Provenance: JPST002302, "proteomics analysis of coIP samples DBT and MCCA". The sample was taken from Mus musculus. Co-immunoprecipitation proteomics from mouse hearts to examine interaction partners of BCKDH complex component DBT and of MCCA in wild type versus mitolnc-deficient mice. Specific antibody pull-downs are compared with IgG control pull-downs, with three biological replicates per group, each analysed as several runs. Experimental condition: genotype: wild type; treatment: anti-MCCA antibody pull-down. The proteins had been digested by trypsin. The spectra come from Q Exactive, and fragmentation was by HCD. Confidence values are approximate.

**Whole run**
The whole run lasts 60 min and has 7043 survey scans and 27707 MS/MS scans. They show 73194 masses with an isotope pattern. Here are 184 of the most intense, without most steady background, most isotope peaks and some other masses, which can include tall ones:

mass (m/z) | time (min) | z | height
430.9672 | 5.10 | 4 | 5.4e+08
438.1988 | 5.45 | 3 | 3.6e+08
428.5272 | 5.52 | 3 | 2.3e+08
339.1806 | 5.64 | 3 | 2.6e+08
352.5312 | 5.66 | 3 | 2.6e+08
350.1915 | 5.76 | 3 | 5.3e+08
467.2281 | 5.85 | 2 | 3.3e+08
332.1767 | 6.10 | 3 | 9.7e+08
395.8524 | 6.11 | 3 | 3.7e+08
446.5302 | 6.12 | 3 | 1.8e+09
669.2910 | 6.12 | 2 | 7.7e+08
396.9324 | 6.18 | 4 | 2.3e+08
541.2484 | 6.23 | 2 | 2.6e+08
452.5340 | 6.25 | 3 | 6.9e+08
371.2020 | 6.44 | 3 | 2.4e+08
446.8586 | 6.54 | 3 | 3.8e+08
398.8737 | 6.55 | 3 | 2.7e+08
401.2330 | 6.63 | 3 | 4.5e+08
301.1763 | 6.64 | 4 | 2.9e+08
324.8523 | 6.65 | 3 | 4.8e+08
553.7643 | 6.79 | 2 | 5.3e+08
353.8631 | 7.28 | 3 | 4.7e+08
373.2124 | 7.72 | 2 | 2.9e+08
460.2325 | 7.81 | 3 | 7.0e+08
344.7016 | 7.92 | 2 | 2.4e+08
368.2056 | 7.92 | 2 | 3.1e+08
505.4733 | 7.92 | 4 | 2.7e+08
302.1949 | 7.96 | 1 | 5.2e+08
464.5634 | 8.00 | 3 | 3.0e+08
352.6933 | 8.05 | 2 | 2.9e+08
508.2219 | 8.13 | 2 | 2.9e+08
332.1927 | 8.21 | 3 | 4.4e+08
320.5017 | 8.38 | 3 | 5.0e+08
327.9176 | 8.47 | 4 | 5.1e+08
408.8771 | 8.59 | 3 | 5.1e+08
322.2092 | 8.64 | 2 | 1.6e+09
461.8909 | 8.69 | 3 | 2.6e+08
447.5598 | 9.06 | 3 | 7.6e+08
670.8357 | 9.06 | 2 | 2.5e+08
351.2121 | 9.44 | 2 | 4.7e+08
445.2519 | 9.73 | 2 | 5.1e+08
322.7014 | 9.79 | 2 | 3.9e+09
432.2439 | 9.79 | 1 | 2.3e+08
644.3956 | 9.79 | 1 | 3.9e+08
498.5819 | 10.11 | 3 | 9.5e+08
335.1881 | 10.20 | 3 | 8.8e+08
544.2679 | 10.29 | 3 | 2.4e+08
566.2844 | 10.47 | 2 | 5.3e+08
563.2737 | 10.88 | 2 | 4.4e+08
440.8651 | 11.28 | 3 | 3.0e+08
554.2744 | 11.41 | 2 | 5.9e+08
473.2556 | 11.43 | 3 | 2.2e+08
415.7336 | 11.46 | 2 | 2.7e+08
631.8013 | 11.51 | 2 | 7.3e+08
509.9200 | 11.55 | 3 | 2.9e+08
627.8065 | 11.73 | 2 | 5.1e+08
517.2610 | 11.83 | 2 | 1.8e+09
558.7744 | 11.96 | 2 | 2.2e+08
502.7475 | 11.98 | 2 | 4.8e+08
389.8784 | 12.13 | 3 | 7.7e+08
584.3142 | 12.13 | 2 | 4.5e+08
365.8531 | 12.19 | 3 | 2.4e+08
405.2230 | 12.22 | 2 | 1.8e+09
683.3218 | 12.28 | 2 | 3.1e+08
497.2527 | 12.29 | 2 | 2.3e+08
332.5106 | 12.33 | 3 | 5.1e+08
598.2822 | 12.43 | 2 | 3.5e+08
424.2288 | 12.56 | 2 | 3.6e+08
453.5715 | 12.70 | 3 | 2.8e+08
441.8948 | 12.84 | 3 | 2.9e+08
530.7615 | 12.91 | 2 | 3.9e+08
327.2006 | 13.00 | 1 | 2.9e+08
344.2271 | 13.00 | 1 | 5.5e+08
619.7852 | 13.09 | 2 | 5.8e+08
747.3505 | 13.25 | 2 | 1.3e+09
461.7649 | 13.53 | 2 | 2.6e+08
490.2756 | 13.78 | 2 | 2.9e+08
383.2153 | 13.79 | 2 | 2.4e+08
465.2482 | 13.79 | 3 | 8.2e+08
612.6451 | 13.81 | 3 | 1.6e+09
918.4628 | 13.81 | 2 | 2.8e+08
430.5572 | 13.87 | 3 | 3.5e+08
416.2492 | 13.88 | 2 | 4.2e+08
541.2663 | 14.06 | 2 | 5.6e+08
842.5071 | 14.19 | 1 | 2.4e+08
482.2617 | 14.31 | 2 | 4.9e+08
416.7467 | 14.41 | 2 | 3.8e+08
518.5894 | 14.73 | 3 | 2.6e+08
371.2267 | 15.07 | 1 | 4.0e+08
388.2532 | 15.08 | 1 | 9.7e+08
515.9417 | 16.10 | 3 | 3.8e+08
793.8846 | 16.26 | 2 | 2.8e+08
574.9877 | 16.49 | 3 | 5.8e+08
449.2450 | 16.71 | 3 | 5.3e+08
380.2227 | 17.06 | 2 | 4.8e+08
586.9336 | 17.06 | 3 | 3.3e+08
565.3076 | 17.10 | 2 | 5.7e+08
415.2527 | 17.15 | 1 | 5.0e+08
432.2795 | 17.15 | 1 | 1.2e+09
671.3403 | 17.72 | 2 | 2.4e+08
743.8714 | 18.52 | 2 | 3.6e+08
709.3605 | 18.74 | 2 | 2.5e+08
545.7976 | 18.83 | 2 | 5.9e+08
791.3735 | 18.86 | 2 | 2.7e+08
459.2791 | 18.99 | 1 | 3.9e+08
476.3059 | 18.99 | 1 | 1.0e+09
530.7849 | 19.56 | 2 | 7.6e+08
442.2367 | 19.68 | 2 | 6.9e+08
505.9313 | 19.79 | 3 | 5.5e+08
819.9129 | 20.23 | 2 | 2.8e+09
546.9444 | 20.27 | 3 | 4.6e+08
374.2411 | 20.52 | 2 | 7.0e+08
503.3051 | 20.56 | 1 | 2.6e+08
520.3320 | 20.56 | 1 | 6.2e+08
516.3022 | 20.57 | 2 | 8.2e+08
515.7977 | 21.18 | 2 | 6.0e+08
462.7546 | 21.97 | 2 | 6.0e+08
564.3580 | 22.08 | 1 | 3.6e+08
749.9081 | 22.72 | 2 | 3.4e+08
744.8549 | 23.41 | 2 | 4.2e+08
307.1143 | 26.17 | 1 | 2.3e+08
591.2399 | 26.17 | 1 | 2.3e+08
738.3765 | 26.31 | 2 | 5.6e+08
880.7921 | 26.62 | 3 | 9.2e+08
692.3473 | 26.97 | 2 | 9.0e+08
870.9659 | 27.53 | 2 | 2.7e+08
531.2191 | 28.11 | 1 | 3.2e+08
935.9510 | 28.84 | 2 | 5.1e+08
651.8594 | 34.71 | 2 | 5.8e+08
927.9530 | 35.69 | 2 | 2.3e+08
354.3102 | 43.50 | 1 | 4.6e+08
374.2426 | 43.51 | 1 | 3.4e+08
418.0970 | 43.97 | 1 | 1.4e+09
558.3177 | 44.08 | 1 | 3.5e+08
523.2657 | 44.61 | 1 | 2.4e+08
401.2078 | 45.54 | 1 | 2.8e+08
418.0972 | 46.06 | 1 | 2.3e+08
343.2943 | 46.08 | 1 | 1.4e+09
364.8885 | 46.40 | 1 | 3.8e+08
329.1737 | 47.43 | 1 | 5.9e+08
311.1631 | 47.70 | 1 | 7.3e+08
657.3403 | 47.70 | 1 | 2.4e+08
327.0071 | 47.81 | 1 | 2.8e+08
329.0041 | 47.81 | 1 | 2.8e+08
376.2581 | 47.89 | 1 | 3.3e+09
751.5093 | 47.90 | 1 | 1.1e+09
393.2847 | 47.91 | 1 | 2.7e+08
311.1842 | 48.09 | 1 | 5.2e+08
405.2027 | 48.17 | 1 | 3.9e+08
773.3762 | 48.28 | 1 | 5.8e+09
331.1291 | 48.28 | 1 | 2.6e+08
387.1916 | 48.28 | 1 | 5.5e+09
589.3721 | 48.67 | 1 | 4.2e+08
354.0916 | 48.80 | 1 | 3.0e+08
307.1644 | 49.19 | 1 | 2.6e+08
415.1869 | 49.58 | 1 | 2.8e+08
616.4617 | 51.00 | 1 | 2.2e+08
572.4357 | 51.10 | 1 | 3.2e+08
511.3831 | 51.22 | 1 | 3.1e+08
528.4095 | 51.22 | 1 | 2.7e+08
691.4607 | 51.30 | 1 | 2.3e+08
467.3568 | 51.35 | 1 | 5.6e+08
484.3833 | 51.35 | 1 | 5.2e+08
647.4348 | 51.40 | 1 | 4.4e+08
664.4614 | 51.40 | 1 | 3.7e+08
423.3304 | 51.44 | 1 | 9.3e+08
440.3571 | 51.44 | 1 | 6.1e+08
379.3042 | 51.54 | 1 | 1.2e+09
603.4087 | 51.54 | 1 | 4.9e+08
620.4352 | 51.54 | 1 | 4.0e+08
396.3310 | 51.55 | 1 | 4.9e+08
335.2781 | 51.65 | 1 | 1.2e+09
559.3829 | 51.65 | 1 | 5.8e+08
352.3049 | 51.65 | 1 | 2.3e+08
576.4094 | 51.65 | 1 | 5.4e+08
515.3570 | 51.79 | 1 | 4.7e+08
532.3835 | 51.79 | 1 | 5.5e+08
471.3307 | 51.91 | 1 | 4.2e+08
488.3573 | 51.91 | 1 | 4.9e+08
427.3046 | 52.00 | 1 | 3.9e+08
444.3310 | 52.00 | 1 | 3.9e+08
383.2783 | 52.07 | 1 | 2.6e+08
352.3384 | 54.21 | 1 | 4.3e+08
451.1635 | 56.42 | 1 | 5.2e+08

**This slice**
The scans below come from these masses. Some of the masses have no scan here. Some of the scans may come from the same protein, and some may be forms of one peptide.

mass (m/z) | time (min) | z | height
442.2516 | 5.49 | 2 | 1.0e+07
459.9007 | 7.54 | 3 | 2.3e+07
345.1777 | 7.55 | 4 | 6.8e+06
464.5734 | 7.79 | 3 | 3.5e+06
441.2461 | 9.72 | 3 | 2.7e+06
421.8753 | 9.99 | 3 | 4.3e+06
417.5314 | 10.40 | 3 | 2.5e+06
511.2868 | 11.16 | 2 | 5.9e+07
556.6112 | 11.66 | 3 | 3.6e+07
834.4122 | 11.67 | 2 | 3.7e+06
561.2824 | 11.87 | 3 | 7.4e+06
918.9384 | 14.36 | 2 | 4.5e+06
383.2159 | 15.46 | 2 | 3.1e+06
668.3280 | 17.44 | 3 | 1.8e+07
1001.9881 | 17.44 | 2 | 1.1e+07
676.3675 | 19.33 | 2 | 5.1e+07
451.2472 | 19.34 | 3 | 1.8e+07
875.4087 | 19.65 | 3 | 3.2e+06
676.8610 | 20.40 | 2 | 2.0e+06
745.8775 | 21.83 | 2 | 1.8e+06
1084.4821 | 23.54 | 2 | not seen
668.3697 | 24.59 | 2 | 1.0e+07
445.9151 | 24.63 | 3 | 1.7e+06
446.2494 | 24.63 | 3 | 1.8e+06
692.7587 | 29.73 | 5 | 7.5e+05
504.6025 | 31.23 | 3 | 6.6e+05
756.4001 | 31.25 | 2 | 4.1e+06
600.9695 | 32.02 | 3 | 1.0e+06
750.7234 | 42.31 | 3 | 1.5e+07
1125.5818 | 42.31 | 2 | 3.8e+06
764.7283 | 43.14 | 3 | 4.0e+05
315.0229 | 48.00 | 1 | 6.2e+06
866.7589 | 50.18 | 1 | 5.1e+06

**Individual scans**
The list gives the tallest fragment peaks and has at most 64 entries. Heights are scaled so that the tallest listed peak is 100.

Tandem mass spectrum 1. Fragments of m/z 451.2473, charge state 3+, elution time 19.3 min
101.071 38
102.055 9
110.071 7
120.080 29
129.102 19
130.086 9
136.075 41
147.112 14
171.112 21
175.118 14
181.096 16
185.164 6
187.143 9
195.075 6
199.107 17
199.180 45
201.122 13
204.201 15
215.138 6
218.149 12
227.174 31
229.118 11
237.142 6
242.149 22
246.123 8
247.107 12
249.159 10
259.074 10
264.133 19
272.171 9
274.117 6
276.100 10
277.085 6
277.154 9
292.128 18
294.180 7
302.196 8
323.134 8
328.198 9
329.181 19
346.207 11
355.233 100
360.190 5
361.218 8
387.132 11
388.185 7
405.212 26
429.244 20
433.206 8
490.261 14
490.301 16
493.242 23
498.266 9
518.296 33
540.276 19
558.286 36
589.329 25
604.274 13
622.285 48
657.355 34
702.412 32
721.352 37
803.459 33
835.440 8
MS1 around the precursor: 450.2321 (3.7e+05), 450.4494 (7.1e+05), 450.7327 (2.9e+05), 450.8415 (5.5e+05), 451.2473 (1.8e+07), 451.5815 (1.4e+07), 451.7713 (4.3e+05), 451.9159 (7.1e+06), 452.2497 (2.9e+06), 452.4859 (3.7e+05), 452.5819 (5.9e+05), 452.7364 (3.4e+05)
Explained peaks: 147.112 [y1], 218.149 [y2], 346.207 [y3], 493.242 [y4], 622.285 [y5], 721.352 [y6], 227.174 [b2], 355.233 [b3], 518.296 [b4], 129.102 [y1-18], 130.086 [y1-17], 201.122 [y2-17], 328.198 [y3-18], 329.181 [y3-17], 429.244 [y4-64], 558.286 [y5-64], 604.274 [y5-18], 657.355 [y6-64], 199.180 [a2], 490.301 [a4], 405.212 [int(IQY)], 101.071 [immonium Q], 102.055 [immonium E], 136.075 [immonium Y]
Call: IIQYIVEM[Oxidation]QAK - 99%

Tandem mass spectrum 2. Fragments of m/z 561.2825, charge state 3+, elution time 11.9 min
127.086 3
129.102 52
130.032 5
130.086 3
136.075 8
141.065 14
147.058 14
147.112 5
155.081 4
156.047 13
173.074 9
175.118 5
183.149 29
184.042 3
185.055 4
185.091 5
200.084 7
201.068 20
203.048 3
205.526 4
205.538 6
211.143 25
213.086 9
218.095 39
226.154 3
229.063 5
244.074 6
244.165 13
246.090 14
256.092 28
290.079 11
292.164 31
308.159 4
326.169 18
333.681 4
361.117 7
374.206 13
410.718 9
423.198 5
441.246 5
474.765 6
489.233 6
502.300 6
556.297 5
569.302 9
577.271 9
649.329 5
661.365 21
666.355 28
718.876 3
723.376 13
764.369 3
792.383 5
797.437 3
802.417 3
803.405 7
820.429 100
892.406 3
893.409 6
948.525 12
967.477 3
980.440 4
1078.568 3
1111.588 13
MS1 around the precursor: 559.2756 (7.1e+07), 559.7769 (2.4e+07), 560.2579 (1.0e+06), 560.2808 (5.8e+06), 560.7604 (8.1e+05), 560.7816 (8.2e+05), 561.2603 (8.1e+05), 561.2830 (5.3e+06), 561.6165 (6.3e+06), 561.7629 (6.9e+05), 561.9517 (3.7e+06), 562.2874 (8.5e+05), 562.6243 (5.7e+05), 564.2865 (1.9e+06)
Explained peaks: 147.112 [y1], 244.165 [y2], 569.302 [y5], 666.355 [y6], 333.681 [y6^2], 723.376 [y7], 820.429 [y8], 410.718 [y8^2], 948.525 [y9], 474.765 [y9^2], 1111.588 [y10], 556.297 [y10^2], 661.365 [y12^2], 441.246 [y12^3], 718.876 [y13^2], 246.090 [b2], 361.117 [b3], 129.102 [y1-18], 130.086 [y1-17], 226.154 [y2-18], 649.329 [y6-17], 803.405 [y8-17], 423.198 [b7-17^2], 218.095 [a2], 127.086 [int(PG-28)], 155.081 [int(PG)], 183.149 [int(PI-28)], 185.091 [int(DP-28)], 211.143 [int(PI)], 213.086 [int(DP)], 290.079 [int(C[Propionamide]D)], 292.164 [int(YK)], 326.169 [int(DPI)], 374.206 [int(PIY)], 489.233 [int(DPIY)], 502.300 [int(PIYK)], 577.271 [int(PGPPNN)], 136.075 [immonium Y]
Call: AC[Propionamide]DPIYKPGPPNNPK - 75%; or another sequence or form - 25%

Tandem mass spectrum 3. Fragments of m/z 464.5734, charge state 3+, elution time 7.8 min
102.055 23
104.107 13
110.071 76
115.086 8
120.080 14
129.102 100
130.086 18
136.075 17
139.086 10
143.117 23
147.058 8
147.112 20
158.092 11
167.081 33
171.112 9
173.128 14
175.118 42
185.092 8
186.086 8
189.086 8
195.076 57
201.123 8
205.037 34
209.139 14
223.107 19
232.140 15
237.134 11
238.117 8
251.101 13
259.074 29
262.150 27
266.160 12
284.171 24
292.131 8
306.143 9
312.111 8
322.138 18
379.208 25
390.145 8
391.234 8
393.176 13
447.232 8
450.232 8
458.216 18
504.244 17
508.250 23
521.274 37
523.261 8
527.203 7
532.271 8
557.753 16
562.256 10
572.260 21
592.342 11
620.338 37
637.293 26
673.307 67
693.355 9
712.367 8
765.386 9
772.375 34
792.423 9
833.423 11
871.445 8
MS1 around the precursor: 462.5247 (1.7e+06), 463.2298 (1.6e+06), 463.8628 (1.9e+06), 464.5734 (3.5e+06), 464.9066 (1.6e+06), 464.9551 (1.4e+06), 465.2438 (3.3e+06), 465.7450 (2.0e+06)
Explained peaks: 147.112 [y1], 284.171 [y2], 458.216 [y3], 572.260 [y4], 673.307 [y5], 772.375 [y6], 871.445 [y7], 450.232 [b4], 521.274 [b5], 620.338 [b6], 129.102 [y1-18], 130.086 [y1-17], 266.160 [y2-18], 504.244 [b5-17], 592.342 [a6], 306.143 [int(YAA)], 322.138 [int(SYA)], 390.145 [int(TNC[Propionamide])], 393.176 [int(SYAA)], 527.203 [int(TNC[Propionamide]H)], 110.071 [immonium H], 136.075 [immonium Y]
Call: KSYAAVVTNC[Propionamide]HK - 90%

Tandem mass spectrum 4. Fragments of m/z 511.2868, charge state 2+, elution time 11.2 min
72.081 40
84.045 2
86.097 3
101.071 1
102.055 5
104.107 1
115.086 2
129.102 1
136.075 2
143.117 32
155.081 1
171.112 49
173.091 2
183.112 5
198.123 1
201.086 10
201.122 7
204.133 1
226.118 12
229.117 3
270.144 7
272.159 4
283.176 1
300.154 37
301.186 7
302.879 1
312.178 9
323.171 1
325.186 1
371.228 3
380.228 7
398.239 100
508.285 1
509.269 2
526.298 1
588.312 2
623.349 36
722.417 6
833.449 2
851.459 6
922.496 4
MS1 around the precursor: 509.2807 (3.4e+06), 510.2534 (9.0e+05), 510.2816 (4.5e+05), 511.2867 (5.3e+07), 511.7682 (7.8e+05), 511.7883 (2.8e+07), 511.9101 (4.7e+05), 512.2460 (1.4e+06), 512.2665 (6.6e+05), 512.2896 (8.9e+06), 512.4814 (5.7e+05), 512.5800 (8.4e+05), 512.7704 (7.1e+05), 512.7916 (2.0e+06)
Explained peaks: 204.133 [y2], 301.186 [y3], 398.239 [y4], 526.298 [y5], 623.349 [y6], 312.178 [y6^2], 722.417 [y7], 851.459 [y8], 922.496 [y9], 171.112 [b2], 300.154 [b3], 129.102 [y1-18], 283.176 [y3-18], 380.228 [y4-18], 509.269 [y5-17], 833.449 [y8-18], 143.117 [a2], 272.159 [a3], 155.081 [int(PG)], 173.091 [int(AE-28)], 198.123 [int(PQ-28)], 201.086 [int(AE)], 201.122 [int(EV-28)], 226.118 [int(PQ)], 229.117 [int(EV)], 323.171 [int(PQP)], 325.186 [int(VPQ)], 72.081 [immonium V], 84.045 [immonium E-18], 101.071 [immonium Q], 102.055 [immonium E]
Call: VAEVPQPPGK - 99%

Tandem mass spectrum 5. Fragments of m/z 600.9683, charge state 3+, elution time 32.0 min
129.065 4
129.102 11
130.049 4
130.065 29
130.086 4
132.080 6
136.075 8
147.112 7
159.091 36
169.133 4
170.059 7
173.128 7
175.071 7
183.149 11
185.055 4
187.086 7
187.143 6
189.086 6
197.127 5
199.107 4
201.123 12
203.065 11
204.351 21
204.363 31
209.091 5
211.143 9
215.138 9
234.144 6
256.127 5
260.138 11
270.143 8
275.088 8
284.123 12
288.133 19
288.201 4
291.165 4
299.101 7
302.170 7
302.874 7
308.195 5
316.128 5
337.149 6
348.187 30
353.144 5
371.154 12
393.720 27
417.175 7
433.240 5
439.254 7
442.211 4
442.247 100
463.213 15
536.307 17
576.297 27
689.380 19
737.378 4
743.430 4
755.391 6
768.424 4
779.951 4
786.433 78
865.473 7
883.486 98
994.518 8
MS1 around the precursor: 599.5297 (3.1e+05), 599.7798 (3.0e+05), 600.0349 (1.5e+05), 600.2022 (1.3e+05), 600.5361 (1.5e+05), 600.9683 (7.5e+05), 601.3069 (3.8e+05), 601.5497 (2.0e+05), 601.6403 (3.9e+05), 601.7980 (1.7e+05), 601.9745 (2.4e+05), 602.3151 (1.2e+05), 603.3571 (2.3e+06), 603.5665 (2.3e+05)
Explained peaks: 147.112 [y1], 234.144 [y2], 291.165 [y3], 348.187 [y4], 463.213 [y5], 576.297 [y6], 689.380 [y7], 786.433 [y8], 393.720 [y8^2], 883.486 [y9], 442.247 [y9^2], 203.065 [b2], 129.102 [y1-18], 130.086 [y1-17], 768.424 [y8-18], 865.473 [y9-18], 433.240 [y9-18^2], 994.518 [y10-18], 185.055 [b2-18], 284.123 [b3-18], 371.154 [b4-18], 175.071 [a2], 173.128 [int(SI-28)], 183.149 [int(PL-28)], 187.143 [int(IT-28)], 197.127 [int(IT-18)], 201.123 [int(SI)], 211.143 [int(PL)], 215.138 [int(IT)], 260.138 [int(TW-28)], 288.133 [int(TW)], 302.170 [int(SIT)], 308.195 [int(PPL)], 316.128 [int(WE)], 417.175 [int(TWE)], 439.254 [int(PLLD)], 536.307 [int(PPLLD)], 159.091 [immonium W]
Call: DSVSITWEPPLLDGGSK - 99%

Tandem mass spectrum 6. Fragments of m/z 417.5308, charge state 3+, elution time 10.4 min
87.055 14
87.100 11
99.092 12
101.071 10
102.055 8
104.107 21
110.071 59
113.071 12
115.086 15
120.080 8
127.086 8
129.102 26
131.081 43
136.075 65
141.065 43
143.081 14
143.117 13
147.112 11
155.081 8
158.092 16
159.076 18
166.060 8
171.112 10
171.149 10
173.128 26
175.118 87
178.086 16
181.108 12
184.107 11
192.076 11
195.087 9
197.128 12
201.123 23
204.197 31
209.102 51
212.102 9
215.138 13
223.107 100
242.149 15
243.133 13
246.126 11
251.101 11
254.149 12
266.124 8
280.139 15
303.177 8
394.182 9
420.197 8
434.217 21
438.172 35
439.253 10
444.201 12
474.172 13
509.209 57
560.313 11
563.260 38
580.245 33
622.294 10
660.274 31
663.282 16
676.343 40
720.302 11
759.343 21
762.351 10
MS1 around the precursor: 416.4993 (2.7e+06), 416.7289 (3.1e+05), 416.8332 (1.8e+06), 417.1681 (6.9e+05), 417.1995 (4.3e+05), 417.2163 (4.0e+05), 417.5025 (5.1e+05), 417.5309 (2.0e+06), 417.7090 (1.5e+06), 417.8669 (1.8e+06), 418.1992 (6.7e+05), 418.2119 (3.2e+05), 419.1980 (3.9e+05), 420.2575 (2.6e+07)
Explained peaks: 147.112 [y1], 444.201 [y3], 660.274 [y5], 759.343 [y6], 251.101 [b2], 129.102 [y1-18], 223.107 [a2], 242.149 [int(AAV)], 110.071 [immonium H], 136.075 [immonium Y]
Call: SYAAVVTN[Deamidated]C[Carbamidomethyl]HK - 45%; or another sequence or form - 55%

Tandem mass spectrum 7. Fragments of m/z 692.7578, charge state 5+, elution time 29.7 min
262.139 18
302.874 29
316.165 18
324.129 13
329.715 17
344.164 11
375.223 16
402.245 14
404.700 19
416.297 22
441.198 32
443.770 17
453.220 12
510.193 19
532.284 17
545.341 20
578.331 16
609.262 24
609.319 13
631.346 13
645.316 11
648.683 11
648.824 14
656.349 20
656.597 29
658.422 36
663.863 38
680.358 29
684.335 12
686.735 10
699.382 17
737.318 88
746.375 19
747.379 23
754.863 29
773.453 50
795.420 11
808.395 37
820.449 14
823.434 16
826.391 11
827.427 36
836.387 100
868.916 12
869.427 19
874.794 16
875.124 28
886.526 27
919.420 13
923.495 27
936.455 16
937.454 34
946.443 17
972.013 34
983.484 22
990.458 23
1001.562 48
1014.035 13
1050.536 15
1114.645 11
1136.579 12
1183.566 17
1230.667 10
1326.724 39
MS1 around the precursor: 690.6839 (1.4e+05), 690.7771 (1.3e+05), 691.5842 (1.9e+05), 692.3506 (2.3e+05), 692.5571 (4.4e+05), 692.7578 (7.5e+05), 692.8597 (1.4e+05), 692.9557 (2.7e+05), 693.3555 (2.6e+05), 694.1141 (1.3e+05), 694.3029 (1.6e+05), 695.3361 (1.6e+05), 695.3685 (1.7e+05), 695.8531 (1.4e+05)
Explained peaks: 416.297 [y3], 545.341 [y4], 658.422 [y5], 329.715 [y5^2], 773.453 [y6], 886.526 [y7], 443.770 [y7^2], 1001.562 [y8], 1114.645 [y9], 1326.724 [y11], 663.863 [y11^2], 699.382 [y12^2], 820.449 [y14^2], 1136.579 [y19^2], 823.434 [y21^3], 874.794 [y23^3], 737.318 [b8], 836.387 [b9], 990.458 [b11], 808.395 [a9], 324.129 [int(GEH)], 344.164 [int(PVM[Oxidation])], 441.198 [int(PDID)], 875.124 [y23^3 iso1]
Call: AGVGEHADVPGPVM[Oxidation]VEEKLEAPDIDLDLELRK via the M+2 peak - 85%; or another sequence or form - 15%

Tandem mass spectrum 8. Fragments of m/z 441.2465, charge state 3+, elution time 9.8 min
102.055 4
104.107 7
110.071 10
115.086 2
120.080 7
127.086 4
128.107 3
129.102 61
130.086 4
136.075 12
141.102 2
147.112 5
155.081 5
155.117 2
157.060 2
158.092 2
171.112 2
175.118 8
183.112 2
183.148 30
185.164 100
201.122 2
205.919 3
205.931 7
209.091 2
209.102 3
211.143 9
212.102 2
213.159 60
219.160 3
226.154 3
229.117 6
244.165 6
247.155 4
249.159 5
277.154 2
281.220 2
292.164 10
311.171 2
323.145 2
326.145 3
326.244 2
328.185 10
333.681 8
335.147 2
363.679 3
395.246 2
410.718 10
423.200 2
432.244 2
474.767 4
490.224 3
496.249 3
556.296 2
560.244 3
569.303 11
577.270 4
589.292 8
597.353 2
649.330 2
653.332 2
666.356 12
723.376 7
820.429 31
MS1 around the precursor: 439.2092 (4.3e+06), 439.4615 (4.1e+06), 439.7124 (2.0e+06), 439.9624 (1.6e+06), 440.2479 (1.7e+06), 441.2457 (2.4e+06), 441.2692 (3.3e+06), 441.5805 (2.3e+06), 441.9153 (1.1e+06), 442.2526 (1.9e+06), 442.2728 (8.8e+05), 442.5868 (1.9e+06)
Explained peaks: 147.112 [y1], 244.165 [y2], 569.303 [y5], 666.356 [y6], 333.681 [y6^2], 723.376 [y7], 820.429 [y8], 410.718 [y8^2], 474.767 [y9^2], 556.296 [y10^2], 211.143 [b2], 129.102 [y1-18], 130.086 [y1-17], 226.154 [y2-18], 649.330 [y6-17], 183.148 [a2], 326.145 [int(PNN)], 423.200 [int(PPNN)], 577.270 [int(PGPPNN)], 136.075 [immonium Y]
Call: PIYKPGPPNNPK - 99%

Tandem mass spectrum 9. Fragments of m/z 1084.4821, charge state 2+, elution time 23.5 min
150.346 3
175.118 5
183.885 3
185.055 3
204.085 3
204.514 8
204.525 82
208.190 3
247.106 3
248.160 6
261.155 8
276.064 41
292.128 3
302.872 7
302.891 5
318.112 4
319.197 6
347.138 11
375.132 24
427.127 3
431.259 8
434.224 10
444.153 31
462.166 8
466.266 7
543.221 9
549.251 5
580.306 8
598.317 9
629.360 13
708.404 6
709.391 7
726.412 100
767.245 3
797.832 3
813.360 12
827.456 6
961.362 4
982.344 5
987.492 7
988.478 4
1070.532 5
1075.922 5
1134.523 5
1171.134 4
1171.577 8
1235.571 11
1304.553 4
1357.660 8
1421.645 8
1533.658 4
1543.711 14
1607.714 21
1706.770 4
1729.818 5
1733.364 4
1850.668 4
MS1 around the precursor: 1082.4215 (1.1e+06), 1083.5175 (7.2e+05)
Explained peaks: 261.155 [y2], 431.259 [y4], 629.360 [y6], 726.412 [y7], 827.456 [y8], 987.492 [y9], 1134.523 [y10], 1235.571 [y11], 1421.645 [y12], 1607.714 [y14], 1706.770 [y15], 276.064 [b2], 375.132 [b3], 462.166 [b4], 708.404 [y7-18], 709.391 [y7-17], 1070.532 [y10-64], 1171.577 [y11-64], 1357.660 [y12-64], 1533.658 [y13-17], 1543.711 [y14-64], 1729.818 [y16-64], 444.153 [b4-18], 543.221 [b5-18], 347.138 [a3], 466.266 [int(PPTGI)], 580.306 [int(PPTGIN)]
Call: C[Carbamidomethyl]DVSVGEWTM[Oxidation]C[Carbamidomethyl]TPPTGINK - 90%

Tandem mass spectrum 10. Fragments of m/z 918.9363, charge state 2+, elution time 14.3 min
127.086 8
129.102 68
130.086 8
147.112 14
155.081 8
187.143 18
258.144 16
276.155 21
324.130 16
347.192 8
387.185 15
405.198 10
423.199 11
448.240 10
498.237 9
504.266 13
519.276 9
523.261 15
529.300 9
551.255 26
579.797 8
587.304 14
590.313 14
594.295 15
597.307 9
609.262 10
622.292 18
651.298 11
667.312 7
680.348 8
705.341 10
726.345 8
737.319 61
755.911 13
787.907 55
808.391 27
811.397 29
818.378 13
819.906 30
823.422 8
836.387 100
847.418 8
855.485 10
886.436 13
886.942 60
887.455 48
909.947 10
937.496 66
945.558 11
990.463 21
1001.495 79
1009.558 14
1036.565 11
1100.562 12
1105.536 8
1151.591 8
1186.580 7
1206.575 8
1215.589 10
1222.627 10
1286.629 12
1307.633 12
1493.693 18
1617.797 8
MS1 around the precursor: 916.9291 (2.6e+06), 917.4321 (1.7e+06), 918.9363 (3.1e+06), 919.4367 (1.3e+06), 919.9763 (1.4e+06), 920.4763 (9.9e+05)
Explained peaks: 147.112 [y1], 276.155 [y2], 405.198 [y3], 504.266 [y4], 651.298 [y5], 847.418 [y7], 1001.495 [y9], 1100.562 [y10], 1215.589 [y11], 1286.629 [y12], 551.255 [b6], 622.292 [b7], 737.319 [b8], 836.387 [b9], 990.463 [b11], 1186.580 [b13], 667.312 [b14^2], 129.102 [y1-18], 130.086 [y1-17], 258.144 [y2-18], 387.185 [y3-18], 587.304 [y5-64], 886.436 [y8-18], 937.496 [y9-64], 1036.565 [y10-64], 1151.591 [y11-64], 1222.627 [y12-64], 818.378 [b9-18], 523.261 [a6], 594.295 [a7], 808.391 [a9], 886.942 [prec-64^2], 127.086 [int(PG-28)], 155.081 [int(PG)], 324.130 [int(GEH)], 423.199 [int(VGEH)], 498.237 [int(PGPVM[Oxidation])], 597.307 [int(PGPVM[Oxidation]V)]
Call: AGVGEHADVPGPVM[Oxidation]VEEK - 90%
Looks chimeric with: TLKGETTTEAVDAATAEK, 2+, precursor 918.46. Ions: 347.192 [y3], 448.240 [y4], 519.276 [y5], 529.300 [b5], 590.313 [y6], 705.341 [y7], 1105.536 [y11], 1206.575 [y12], 1307.633 [y13], 1493.693 [y15]

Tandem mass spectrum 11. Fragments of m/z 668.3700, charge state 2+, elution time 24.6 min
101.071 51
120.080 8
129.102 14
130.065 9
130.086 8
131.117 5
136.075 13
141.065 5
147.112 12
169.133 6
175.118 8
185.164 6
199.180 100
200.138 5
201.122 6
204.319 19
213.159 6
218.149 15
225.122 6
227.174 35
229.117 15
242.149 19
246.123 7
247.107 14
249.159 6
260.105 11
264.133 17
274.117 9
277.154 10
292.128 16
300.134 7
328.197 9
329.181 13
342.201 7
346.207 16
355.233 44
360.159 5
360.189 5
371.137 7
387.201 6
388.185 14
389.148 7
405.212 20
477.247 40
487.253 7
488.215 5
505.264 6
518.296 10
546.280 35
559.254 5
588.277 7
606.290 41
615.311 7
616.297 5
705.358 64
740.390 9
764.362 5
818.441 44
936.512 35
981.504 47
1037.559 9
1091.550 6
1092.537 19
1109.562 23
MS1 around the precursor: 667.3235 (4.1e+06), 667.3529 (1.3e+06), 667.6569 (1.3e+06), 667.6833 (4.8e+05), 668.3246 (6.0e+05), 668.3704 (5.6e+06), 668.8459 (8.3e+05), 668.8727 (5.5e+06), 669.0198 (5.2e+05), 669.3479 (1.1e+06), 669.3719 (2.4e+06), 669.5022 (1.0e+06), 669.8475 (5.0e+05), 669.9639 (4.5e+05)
Against scan 1, the neutral mass is about 15.99 Da lighter. Recurring here: scan 1's b2, b3, b4, y1, y2 and y3. Shifted by that mass: that scan's y4 to 477.247, y5 to 606.290, y6 to 705.358.
Explained peaks: 147.112 [y1], 218.149 [y2], 346.207 [y3], 477.247 [y4], 606.290 [y5], 705.358 [y6], 818.441 [y7], 981.504 [y8], 1109.562 [y9], 227.174 [b2], 355.233 [b3], 518.296 [b4], 129.102 [y1-18], 130.086 [y1-17], 200.138 [y2-18], 201.122 [y2-17], 328.197 [y3-18], 329.181 [y3-17], 588.277 [y5-18], 1091.550 [y9-18], 1092.537 [y9-17], 546.280 [y9-18^2], 199.180 [a2], 185.164 [int(IV-28)], 213.159 [int(IV)], 229.117 [int(VE)], 242.149 [int(IQ)], 249.159 [int(YI-28)], 260.105 [int(MQ)], 264.133 [int(QY-28)], 277.154 [int(YI)], 292.128 [int(QY)], 342.201 [int(IVE)], 360.159 [int(VEM)], 371.137 [int(EMQ-18)], 389.148 [int(EMQ)], 405.212 [int(IQY)], 488.215 [int(VEMQ)], 505.264 [int(YIVE)], 101.071 [immonium Q], 136.075 [immonium Y]
Call: IIQYIVEMQAK - 99%

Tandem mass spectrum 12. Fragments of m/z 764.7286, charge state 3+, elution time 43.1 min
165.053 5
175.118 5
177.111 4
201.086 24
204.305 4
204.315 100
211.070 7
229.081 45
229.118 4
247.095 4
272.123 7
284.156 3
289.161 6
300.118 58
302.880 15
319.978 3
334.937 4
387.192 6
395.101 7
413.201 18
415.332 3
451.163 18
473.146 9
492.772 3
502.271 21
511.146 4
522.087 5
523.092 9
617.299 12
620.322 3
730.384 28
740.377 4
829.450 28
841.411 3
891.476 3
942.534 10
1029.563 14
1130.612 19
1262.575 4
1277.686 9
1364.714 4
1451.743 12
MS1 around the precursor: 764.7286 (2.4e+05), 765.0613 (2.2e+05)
Explained peaks: 175.118 [y1], 289.161 [y2], 502.271 [y4], 617.299 [y5], 730.384 [y6], 829.450 [y7], 942.534 [y8], 1029.563 [y9], 1130.612 [y10], 1277.686 [y11], 1364.714 [y12], 1451.743 [y13], 229.081 [b2], 300.118 [b3], 413.201 [b4], 740.377 [b7], 211.070 [b2-18], 201.086 [a2], 272.123 [a3], 229.118 [int(ID)]
Call: [Acetyl]-DAAIIDVTSSFTSLVLDNVNR - 85%; or another sequence or form - 15%

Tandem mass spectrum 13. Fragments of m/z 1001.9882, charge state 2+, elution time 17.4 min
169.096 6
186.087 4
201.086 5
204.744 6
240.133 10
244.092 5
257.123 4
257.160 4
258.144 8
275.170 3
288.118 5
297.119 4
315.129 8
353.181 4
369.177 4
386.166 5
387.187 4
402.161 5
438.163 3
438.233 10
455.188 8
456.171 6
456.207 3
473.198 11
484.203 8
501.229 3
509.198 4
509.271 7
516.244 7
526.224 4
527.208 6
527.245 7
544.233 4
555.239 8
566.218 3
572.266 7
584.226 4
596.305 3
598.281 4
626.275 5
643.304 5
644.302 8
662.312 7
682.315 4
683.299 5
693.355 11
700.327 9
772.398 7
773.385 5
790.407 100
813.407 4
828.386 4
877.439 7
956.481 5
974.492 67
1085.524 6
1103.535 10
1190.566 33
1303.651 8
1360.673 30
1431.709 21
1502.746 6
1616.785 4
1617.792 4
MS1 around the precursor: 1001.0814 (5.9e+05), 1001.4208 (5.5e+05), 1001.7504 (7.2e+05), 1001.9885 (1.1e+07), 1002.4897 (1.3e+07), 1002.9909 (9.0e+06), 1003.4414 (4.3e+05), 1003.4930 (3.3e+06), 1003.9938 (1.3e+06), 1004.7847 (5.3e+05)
Explained peaks: 275.170 [y2], 438.233 [y3], 509.271 [y4], 596.305 [y5], 693.355 [y6], 790.407 [y7], 877.439 [y8], 974.492 [y9], 1103.535 [y10], 1190.566 [y11], 1303.651 [y12], 1360.673 [y13], 1431.709 [y14], 1502.746 [y15], 1616.785 [y16], 258.144 [b3], 387.187 [b4], 501.229 [b5], 572.266 [b6], 643.304 [b7], 700.327 [b8], 813.407 [b9], 257.160 [y2-18], 772.398 [y7-18], 773.385 [y7-17], 956.481 [y9-18], 1085.524 [y10-18], 169.096 [b2-18], 240.133 [b3-18], 369.177 [b4-18], 484.203 [b5-17], 555.239 [b6-17], 626.275 [b7-17], 682.315 [b8-18], 683.299 [b8-17], 186.087 [int(NA)], 201.086 [int(AE)], 244.092 [int(EN)], 257.123 [int(NAA)], 288.118 [int(SAE)], 297.119 [int(AEN-18)], 315.129 [int(AEN)], 353.181 [int(PPSA)], 386.166 [int(AENA)], 402.161 [int(SAEN)], 516.244 [int(PPSAY)], 644.302 [int(PPSAYQ)], 1617.792 [y16 iso1]
Call: VSAENAAGLSEPSPPSAYQK - 99%

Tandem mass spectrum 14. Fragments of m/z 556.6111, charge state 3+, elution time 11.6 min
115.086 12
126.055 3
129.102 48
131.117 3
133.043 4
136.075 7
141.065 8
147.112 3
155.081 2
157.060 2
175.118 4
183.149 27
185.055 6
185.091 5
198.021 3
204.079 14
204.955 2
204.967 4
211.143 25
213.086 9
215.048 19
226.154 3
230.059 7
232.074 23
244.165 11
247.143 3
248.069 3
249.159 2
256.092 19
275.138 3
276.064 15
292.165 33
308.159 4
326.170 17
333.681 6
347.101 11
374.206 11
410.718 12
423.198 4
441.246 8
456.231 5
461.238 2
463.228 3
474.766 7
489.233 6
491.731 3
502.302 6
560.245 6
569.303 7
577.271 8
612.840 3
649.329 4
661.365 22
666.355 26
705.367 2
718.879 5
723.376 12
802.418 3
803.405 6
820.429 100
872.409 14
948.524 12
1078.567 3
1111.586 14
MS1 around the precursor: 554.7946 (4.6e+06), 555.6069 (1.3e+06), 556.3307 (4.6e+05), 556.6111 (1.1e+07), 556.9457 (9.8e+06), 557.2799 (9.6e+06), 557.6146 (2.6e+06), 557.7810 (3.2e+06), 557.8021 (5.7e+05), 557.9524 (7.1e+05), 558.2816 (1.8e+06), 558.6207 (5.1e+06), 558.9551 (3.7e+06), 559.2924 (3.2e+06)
Against scan 8, the neutral mass is about 346.09 Da heavier. The peaks in common include scan 8's y2, y5, y6, y6^2, y7, y8, y8^2 and y9^2.
Explained peaks: 147.112 [y1], 244.165 [y2], 569.303 [y5], 666.355 [y6], 333.681 [y6^2], 723.376 [y7], 820.429 [y8], 410.718 [y8^2], 948.524 [y9], 474.766 [y9^2], 1111.586 [y10], 612.840 [y11^2], 661.365 [y12^2], 441.246 [y12^3], 718.879 [y13^2], 232.074 [b2], 347.101 [b3], 129.102 [y1-18], 226.154 [y2-18], 649.329 [y6-17], 803.405 [y8-17], 204.079 [a2], 155.081 [int(PG)], 183.149 [int(PI-28)], 185.091 [int(DP-28)], 211.143 [int(PI)], 213.086 [int(DP)], 248.069 [int(C[Carbamidomethyl]D-28)], 276.064 [int(C[Carbamidomethyl]D)], 292.165 [int(YK)], 326.170 [int(DPI)], 374.206 [int(PIY)], 423.198 [int(PPNN)], 463.228 [int(PGPPN)], 489.233 [int(DPIY)], 502.302 [int(PIYK)], 577.271 [int(PGPPNN)], 133.043 [immonium C(cam)], 136.075 [immonium Y]
Call: AC[Carbamidomethyl]DPIYKPGPPNNPK - 99%

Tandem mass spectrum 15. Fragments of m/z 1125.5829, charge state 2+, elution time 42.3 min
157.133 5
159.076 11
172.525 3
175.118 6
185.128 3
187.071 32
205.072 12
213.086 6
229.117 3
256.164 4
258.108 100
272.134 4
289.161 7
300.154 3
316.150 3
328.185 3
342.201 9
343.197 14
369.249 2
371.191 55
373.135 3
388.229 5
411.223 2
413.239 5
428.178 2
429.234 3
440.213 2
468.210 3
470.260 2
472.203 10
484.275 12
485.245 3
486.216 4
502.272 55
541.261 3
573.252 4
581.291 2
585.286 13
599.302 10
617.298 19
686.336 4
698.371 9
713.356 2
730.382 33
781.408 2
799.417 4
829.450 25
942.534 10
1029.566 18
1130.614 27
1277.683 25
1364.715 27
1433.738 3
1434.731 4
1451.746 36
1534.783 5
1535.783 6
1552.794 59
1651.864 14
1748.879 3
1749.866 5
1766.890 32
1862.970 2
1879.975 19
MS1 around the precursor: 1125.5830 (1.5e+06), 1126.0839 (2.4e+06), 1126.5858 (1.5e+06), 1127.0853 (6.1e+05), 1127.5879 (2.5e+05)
Relative to scan 12, this peptide measures about 42.01 Da lighter. The peaks in common include scan 12's y6, y7, y8, y9, y10, y11, y12 and y13. Shifted by that mass: scan 12's b2 to 187.071, b3 to 258.108, b4 to 371.191, b7 to 698.371.
Explained peaks: 175.118 [y1], 289.161 [y2], 388.229 [y3], 502.272 [y4], 617.298 [y5], 730.382 [y6], 829.450 [y7], 942.534 [y8], 1029.566 [y9], 1130.614 [y10], 1277.683 [y11], 1364.715 [y12], 1451.746 [y13], 1552.794 [y14], 1651.864 [y15], 1766.890 [y16], 1879.975 [y17], 187.071 [b2], 258.108 [b3], 371.191 [b4], 484.275 [b5], 599.302 [b6], 698.371 [b7], 799.417 [b8], 1748.879 [b17], 272.134 [y2-17], 485.245 [y4-17], 713.356 [y6-17], 1433.738 [y13-18], 1434.731 [y13-17], 1534.783 [y14-18], 1749.866 [y16-17], 581.291 [b6-18], 781.408 [b8-18], 159.076 [a2], 343.197 [a4], 157.133 [int(AI-28)], 185.128 [int(AI)], 229.117 [int(ID)], 256.164 [int(AAI)], 316.150 [int(DVT)], 328.185 [int(IDV)], 342.201 [int(IID)], 369.249 [int(AAII)], 413.239 [int(AIID)], 429.234 [int(IDVT)], 1535.783 [y14-18 iso1]
Call: DAAIIDVTSSFTSLVLDNVNR - 99%

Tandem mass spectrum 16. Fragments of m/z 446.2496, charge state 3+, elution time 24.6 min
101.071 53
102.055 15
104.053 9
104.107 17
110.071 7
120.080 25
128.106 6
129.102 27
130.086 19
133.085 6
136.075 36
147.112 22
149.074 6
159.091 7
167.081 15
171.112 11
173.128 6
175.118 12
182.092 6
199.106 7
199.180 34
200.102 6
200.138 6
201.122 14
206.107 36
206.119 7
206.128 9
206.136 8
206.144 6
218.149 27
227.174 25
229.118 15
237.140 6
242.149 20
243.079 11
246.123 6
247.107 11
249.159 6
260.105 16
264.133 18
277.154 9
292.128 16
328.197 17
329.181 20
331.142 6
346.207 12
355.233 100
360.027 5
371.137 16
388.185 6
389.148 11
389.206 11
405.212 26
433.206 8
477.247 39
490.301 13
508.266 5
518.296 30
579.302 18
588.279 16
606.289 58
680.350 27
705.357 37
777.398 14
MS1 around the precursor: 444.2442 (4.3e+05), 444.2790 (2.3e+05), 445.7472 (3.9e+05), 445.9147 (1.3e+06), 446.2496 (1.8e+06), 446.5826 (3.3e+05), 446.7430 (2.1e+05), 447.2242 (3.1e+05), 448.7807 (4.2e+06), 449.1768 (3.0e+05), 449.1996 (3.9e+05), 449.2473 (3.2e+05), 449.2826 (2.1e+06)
Explained peaks: 147.112 [y1], 218.149 [y2], 346.207 [y3], 477.247 [y4], 606.289 [y5], 705.357 [y6], 227.174 [b2], 355.233 [b3], 518.296 [b4], 129.102 [y1-18], 130.086 [y1-17], 200.138 [y2-18], 201.122 [y2-17], 328.197 [y3-18], 329.181 [y3-17], 588.279 [y5-18], 199.180 [a2], 490.301 [a4], 200.102 [int(QA)], 229.118 [int(VE)], 242.149 [int(IQ)], 249.159 [int(YI-28)], 260.105 [int(MQ)], 264.133 [int(QY-28)], 277.154 [int(YI)], 292.128 [int(QY)], 331.142 [int(MQA)], 371.137 [int(EMQ-18)], 389.148 [int(EMQ)], 405.212 [int(IQY)], 101.071 [immonium Q], 102.055 [immonium E], 104.053 [immonium M], 136.075 [immonium Y]
Call: IIQYIVEMQAK via the M+1 peak - 99%

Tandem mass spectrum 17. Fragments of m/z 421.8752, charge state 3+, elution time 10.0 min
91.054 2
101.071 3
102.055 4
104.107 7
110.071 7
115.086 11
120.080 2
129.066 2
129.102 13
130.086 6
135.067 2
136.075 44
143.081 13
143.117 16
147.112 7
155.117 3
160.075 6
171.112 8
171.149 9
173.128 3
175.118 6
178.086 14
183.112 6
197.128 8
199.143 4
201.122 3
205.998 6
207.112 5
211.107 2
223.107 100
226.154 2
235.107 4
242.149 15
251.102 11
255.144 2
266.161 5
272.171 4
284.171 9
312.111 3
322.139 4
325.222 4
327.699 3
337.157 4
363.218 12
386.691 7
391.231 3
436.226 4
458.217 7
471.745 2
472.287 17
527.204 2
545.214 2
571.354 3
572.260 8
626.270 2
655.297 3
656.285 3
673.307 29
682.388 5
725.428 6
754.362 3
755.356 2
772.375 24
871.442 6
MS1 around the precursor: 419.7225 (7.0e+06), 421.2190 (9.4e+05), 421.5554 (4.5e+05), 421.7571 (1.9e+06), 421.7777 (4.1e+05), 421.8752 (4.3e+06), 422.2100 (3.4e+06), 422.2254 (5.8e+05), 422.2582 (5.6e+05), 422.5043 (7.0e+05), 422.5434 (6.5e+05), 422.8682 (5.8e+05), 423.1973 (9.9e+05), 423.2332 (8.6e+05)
Relative to scan 3, this peptide measures about 128.09 Da lighter. Recurring here: scan 3's y1, y2, y3, y4, y5, y6 and y7. Moved by the same mass: scan 3's b4 to 322.139 (b3 here).
Explained peaks: 147.112 [y1], 284.171 [y2], 458.217 [y3], 572.260 [y4], 673.307 [y5], 337.157 [y5^2], 772.375 [y6], 386.691 [y6^2], 871.442 [y7], 436.226 [y7^2], 471.745 [y8^2], 251.102 [b2], 322.139 [b3], 129.102 [y1-18], 130.086 [y1-17], 266.161 [y2-18], 655.297 [y5-18], 656.285 [y5-17], 754.362 [y6-18], 755.356 [y6-17], 223.107 [a2], 115.086 [int(AA-28)], 143.081 [int(AA)], 143.117 [int(AV-28)], 171.112 [int(AV)], 171.149 [int(VV-28)], 173.128 [int(VT-28)], 183.112 [int(VT-18)], 199.143 [int(VV)], 201.122 [int(VT)], 207.112 [int(YA-28)], 235.107 [int(YA)], 242.149 [int(AAV)], 312.111 [int(C[Propionamide]H)], 527.204 [int(TNC[Propionamide]H)], 110.071 [immonium H], 136.075 [immonium Y]
Call: SYAAVVTNC[Propionamide]HK - 90%

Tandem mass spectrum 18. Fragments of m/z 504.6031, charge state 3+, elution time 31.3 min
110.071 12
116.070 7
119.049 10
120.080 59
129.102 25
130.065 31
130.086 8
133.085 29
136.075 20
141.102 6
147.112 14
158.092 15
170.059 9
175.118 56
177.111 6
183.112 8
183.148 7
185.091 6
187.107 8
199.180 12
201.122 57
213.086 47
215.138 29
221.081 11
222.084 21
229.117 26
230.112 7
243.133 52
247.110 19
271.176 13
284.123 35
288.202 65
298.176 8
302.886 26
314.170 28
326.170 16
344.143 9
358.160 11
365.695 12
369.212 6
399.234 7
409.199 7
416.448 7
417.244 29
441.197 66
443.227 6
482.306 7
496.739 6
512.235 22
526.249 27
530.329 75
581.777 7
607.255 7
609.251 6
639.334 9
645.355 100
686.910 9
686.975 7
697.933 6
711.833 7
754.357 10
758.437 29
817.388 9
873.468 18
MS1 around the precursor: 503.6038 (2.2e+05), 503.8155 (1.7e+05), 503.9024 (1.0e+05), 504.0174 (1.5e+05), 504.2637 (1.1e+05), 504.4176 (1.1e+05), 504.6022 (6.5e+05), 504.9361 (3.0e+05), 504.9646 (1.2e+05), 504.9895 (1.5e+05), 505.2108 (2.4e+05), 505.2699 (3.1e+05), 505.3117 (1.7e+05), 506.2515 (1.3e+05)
Explained peaks: 175.118 [y1], 288.202 [y2], 417.244 [y3], 530.329 [y4], 645.355 [y5], 758.437 [y6], 873.468 [y7], 243.133 [b2], 314.170 [b3], 526.249 [b5], 639.334 [b6], 754.357 [b7], 158.092 [y1-17], 271.176 [y2-17], 399.234 [y3-18], 215.138 [a2], 185.091 [int(PD-28)], 201.122 [int(DI-28)], 213.086 [int(PD)], 229.117 [int(DI)], 284.123 [int(APD)], 326.170 [int(PDI)], 344.143 [int(DID)], 358.160 [int(DLE)], 441.197 [int(PDID)]
Call: LEAPDIDLDLELR - 99%

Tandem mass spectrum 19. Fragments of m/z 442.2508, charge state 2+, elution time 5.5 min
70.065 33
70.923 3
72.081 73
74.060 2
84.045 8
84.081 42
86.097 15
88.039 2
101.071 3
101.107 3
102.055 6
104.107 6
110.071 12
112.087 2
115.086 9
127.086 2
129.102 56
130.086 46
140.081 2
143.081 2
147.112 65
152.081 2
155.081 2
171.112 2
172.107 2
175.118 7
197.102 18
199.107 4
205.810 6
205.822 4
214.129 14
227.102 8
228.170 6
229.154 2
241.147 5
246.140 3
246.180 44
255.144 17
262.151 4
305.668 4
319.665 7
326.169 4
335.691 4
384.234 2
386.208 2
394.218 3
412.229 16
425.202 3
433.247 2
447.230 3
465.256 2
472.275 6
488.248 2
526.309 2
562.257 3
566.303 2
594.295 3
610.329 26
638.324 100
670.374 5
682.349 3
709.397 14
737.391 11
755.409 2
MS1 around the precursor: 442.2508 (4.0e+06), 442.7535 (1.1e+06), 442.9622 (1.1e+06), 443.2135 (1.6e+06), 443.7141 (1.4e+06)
Explained peaks: 147.112 [y1], 246.180 [y2], 472.275 [y4], 670.374 [y6], 335.691 [y6^2], 214.129 [b2], 412.229 [b4], 255.144 [b5^2], 638.324 [b6], 319.665 [b6^2], 737.391 [b7], 129.102 [y1-18], 130.086 [y1-17], 228.170 [y2-18], 229.154 [y2-17], 197.102 [b2-17], 394.218 [b4-18], 246.140 [b5-18^2], 384.234 [a4], 610.329 [a6], 709.397 [a7], 433.247 [prec-18^2], 171.112 [int(PT-28)], 199.107 [int(PT)], 227.102 [int(PE)], 326.169 [int(PEV)], 425.202 [int(PTPE)], 70.065 [immonium P], 72.081 [immonium V], 74.060 [immonium T], 84.045 [immonium E-18], 84.081 [immonium K-17], 101.107 [immonium K], 102.055 [immonium E], 112.087 [immonium R-17]
Call: GRPTPEVK - 95%

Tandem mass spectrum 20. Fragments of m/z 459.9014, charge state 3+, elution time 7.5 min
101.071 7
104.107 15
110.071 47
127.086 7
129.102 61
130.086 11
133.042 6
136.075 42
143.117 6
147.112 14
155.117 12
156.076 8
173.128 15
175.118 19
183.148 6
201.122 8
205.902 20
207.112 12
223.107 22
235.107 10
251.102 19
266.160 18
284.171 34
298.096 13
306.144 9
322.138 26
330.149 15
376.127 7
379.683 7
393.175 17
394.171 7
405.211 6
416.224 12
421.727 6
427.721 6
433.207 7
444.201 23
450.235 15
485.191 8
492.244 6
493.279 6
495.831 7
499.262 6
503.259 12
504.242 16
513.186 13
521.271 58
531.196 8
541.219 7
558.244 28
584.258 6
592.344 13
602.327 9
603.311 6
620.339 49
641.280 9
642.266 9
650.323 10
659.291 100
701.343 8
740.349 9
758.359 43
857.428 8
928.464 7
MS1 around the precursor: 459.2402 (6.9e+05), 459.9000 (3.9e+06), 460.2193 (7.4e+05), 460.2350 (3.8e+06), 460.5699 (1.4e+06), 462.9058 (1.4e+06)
Compared with scan 3, the neutral mass is about 14.02 Da lighter. Recurring here: that scan's b4, b5, b6, y1 and y2. Shifted by that mass: scan 3's y3 to 444.201, y4 to 558.244, y5 to 659.291, y6 to 758.359, y7 to 857.428.
Explained peaks: 147.112 [y1], 284.171 [y2], 444.201 [y3], 558.244 [y4], 659.291 [y5], 330.149 [y5^2], 758.359 [y6], 379.683 [y6^2], 857.428 [y7], 928.464 [y8], 450.235 [b4], 521.271 [b5], 620.339 [b6], 129.102 [y1-18], 130.086 [y1-17], 266.160 [y2-18], 541.219 [y4-17], 641.280 [y5-18], 642.266 [y5-17], 740.349 [y6-18], 433.207 [b4-17], 503.259 [b5-18], 504.242 [b5-17], 602.327 [b6-18], 603.311 [b6-17], 493.279 [a5], 592.344 [a6], 173.128 [int(VT-28)], 201.122 [int(VT)], 207.112 [int(YA-28)], 223.107 [int(SY-28)], 235.107 [int(YA)], 251.102 [int(SY)], 298.096 [int(C[Carbamidomethyl]H)], 306.144 [int(YAA)], 322.138 [int(SYA)], 376.127 [int(TNC[Carbamidomethyl])], 393.175 [int(SYAA)], 405.211 [int(YAAV)], 513.186 [int(TNC[Carbamidomethyl]H)], 110.071 [immonium H], 133.042 [immonium C(cam)], 136.075 [immonium Y]
Call: KSYAAVVTNC[Carbamidomethyl]HK - 99%

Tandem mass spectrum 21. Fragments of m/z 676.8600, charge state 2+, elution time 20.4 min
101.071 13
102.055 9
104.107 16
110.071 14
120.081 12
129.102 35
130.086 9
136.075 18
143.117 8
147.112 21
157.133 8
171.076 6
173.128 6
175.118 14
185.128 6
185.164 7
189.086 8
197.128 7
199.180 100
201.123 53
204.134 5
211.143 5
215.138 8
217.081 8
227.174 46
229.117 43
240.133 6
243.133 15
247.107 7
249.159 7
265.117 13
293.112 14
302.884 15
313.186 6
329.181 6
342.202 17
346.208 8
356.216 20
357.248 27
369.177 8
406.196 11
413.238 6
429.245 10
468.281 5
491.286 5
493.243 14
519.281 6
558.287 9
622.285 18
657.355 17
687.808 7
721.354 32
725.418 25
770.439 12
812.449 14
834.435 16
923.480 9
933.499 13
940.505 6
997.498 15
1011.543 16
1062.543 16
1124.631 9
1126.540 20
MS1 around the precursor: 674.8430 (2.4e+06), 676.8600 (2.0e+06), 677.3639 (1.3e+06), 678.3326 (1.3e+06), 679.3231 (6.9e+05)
Against scan 1, the neutral mass is about 0.99 Da heavier. The peaks in common include that scan's b2, y1, y3, y4, y5 and y6. Shifted by that mass: that scan's b3 to 356.216, b4 to 519.281.
Explained peaks: 147.112 [y1], 346.208 [y3], 493.243 [y4], 622.285 [y5], 721.354 [y6], 834.435 [y7], 997.498 [y8], 1126.540 [y9], 227.174 [b2], 356.216 [b3], 519.281 [b4], 129.102 [y1-18], 130.086 [y1-17], 201.123 [y2-17], 329.181 [y3-17], 429.245 [y4-64], 558.287 [y5-64], 657.355 [y6-64], 770.439 [y7-64], 933.499 [y8-64], 1062.543 [y9-64], 199.180 [a2], 491.286 [a4], 215.138 [int(IQ[Deamidated]-28)], 229.117 [int(VE)], 243.133 [int(IQ[Deamidated])], 265.117 [int(Q[Deamidated]Y-28)], 293.112 [int(Q[Deamidated]Y)], 342.202 [int(IVE)], 406.196 [int(IQ[Deamidated]Y)], 101.071 [immonium Q], 102.055 [immonium E], 136.075 [immonium Y]
Call: IIQ[Deamidated]YIVEM[Oxidation]QAK - 99%

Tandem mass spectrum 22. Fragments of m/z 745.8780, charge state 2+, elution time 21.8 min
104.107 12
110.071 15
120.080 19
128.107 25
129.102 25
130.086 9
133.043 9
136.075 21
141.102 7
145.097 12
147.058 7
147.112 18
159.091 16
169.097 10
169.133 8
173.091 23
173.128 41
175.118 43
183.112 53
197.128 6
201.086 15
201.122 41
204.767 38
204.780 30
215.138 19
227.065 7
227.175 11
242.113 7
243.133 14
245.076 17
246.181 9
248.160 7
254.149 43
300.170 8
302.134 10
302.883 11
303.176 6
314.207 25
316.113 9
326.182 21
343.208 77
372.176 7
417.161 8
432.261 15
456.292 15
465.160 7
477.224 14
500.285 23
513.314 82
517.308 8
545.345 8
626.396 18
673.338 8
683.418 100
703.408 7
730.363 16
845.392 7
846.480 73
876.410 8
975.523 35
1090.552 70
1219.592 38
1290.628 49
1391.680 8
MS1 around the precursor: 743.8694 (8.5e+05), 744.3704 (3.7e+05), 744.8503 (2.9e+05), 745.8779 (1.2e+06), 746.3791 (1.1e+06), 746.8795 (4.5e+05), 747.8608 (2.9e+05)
Explained peaks: 175.118 [y1], 343.208 [y3], 456.292 [y4], 513.314 [y5], 626.396 [y6], 683.418 [y7], 846.480 [y8], 975.523 [y9], 1090.552 [y10], 1219.592 [y11], 1290.628 [y12], 1391.680 [y13], 201.122 [b2], 326.182 [y3-17], 183.112 [b2-18], 254.149 [b3-18], 173.128 [a2], 141.102 [int(PA-28)], 145.097 [int(TA-28)], 169.097 [int(PA)], 173.091 [int(TA)], 201.086 [int(AE)], 227.065 [int(EN[Deamidated]-18)], 245.076 [int(EN[Deamidated])], 302.134 [int(TAE)], 316.113 [int(AEN[Deamidated])], 417.161 [int(TAEN[Deamidated])], 465.160 [int(N[Deamidated]EYG)], 136.075 [immonium Y]
Call: VTAEN[Deamidated]EYGIGLPAR - 99%

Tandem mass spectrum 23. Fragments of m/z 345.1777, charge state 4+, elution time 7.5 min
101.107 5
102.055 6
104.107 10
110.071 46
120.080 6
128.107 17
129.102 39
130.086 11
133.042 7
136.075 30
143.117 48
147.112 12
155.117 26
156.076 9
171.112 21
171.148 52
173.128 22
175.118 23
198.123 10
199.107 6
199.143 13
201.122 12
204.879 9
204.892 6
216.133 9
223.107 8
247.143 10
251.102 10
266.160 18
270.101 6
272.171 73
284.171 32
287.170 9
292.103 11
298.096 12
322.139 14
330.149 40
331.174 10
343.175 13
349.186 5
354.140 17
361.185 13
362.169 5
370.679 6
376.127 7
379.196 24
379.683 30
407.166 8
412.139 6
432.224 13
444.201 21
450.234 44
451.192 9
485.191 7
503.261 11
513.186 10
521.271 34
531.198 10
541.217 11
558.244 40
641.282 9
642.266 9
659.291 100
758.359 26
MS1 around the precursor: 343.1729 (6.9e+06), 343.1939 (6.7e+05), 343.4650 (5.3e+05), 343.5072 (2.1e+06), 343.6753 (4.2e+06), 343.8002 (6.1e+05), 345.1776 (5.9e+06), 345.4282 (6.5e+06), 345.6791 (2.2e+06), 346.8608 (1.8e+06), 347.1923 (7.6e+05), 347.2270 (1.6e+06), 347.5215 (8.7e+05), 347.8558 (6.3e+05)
Same neutral mass as scan 20, at another charge and at about the same time. Recurring here: scan 20's y1, y2, y3, y4, y5, y5^2, y6 and y6^2.
Explained peaks: 147.112 [y1], 284.171 [y2], 444.201 [y3], 558.244 [y4], 659.291 [y5], 330.149 [y5^2], 758.359 [y6], 379.683 [y6^2], 216.133 [b2], 379.196 [b3], 450.234 [b4], 521.271 [b5], 129.102 [y1-18], 130.086 [y1-17], 266.160 [y2-18], 541.217 [y4-17], 641.282 [y5-18], 642.266 [y5-17], 370.679 [y6-18^2], 198.123 [b2-18], 199.107 [b2-17], 361.185 [b3-18], 362.169 [b3-17], 432.224 [b4-18], 503.261 [b5-18], 101.107 [a1], 143.117 [int(AV-28)], 171.112 [int(AV)], 171.148 [int(VV-28)], 173.128 [int(VT-28)], 199.143 [int(VV)], 201.122 [int(VT)], 223.107 [int(SY-28)], 251.102 [int(SY)], 270.101 [int(C[Carbamidomethyl]H-28)], 298.096 [int(C[Carbamidomethyl]H)], 322.139 [int(SYA)], 376.127 [int(TNC[Carbamidomethyl])], 412.139 [int(NC[Carbamidomethyl]H)], 513.186 [int(TNC[Carbamidomethyl]H)], 110.071 [immonium H], 133.042 [immonium C(cam)], 136.075 [immonium Y]
Call: KSYAAVVTNC[Carbamidomethyl]HK - 99%

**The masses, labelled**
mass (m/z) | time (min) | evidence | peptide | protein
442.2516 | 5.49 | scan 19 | GRPTPEVK | Ttn
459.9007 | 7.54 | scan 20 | KSYAAVVTNC[Carbamidomethyl]HK | Ttn
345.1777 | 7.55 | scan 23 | KSYAAVVTNC[Carbamidomethyl]HK | Ttn
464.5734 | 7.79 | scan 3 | KSYAAVVTNC[Propionamide]HK | Ttn
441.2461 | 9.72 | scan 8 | PIYKPGPPNNPK | Ttn
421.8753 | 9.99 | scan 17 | SYAAVVTNC[Propionamide]HK | Ttn
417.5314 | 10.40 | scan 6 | SYAAVVTN[Deamidated]C[Carbamidomethyl]HK (only a guess) | Ttn, if the peptide is right
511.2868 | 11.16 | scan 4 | VAEVPQPPGK | Ttn
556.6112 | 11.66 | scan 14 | AC[Carbamidomethyl]DPIYKPGPPNNPK | Ttn
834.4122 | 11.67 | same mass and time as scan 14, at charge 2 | AC[Carbamidomethyl]DPIYKPGPPNNPK | Ttn
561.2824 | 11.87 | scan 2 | AC[Propionamide]DPIYKPGPPNNPK (uncertain) | Ttn, if the peptide is right
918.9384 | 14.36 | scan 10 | AGVGEHADVPGPVM[Oxidation]VEEK | Ttn
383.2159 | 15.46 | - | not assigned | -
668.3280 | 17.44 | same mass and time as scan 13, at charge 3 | VSAENAAGLSEPSPPSAYQK | Ttn
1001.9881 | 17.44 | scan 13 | VSAENAAGLSEPSPPSAYQK | Ttn
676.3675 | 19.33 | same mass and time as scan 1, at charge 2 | IIQYIVEM[Oxidation]QAK | Ttn
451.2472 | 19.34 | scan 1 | IIQYIVEM[Oxidation]QAK | Ttn
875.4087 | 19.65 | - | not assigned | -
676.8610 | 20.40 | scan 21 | IIQ[Deamidated]YIVEM[Oxidation]QAK | Ttn
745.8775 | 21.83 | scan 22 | VTAEN[Deamidated]EYGIGLPAR | Ttn
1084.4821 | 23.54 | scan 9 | C[Carbamidomethyl]DVSVGEWTM[Oxidation]C[Carbamidomethyl]TPPTGINK | Ttn
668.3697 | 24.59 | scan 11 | IIQYIVEMQAK | Ttn
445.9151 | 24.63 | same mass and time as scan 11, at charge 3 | IIQYIVEMQAK | Ttn
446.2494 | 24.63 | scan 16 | IIQYIVEMQAK via the M+1 peak | Ttn
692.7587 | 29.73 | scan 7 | AGVGEHADVPGPVM[Oxidation]VEEKLEAPDIDLDLELRK via the M+2 peak | Ttn
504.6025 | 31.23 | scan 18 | LEAPDIDLDLELR | Ttn
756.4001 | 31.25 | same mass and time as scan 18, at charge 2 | LEAPDIDLDLELR | Ttn
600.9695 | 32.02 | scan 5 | DSVSITWEPPLLDGGSK | Ttn
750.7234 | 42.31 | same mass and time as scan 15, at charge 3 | DAAIIDVTSSFTSLVLDNVNR | Ttn
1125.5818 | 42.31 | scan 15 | DAAIIDVTSSFTSLVLDNVNR | Ttn
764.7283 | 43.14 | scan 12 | [Acetyl]-DAAIIDVTSSFTSLVLDNVNR | Ttn
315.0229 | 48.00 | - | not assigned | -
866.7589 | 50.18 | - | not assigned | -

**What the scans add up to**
- Scans 1, 3, 4, 5, 7, 8, 9, 10, 11, 12, 13, 14, 15, 16, 17, 18, 19, 20, 21, 22 and 23: 15 peptides of Titin (Ttn, A2ASS6). These scans cover residues 24600-24634, 24666-24684, 24708-24739, 24757-24764, 24774-24794, 24837-24853, 24867-24878, 24896-24909, 24916-24925 and 24951-24961 of its 35213 residues. Scans 2 and 6 may belong here too.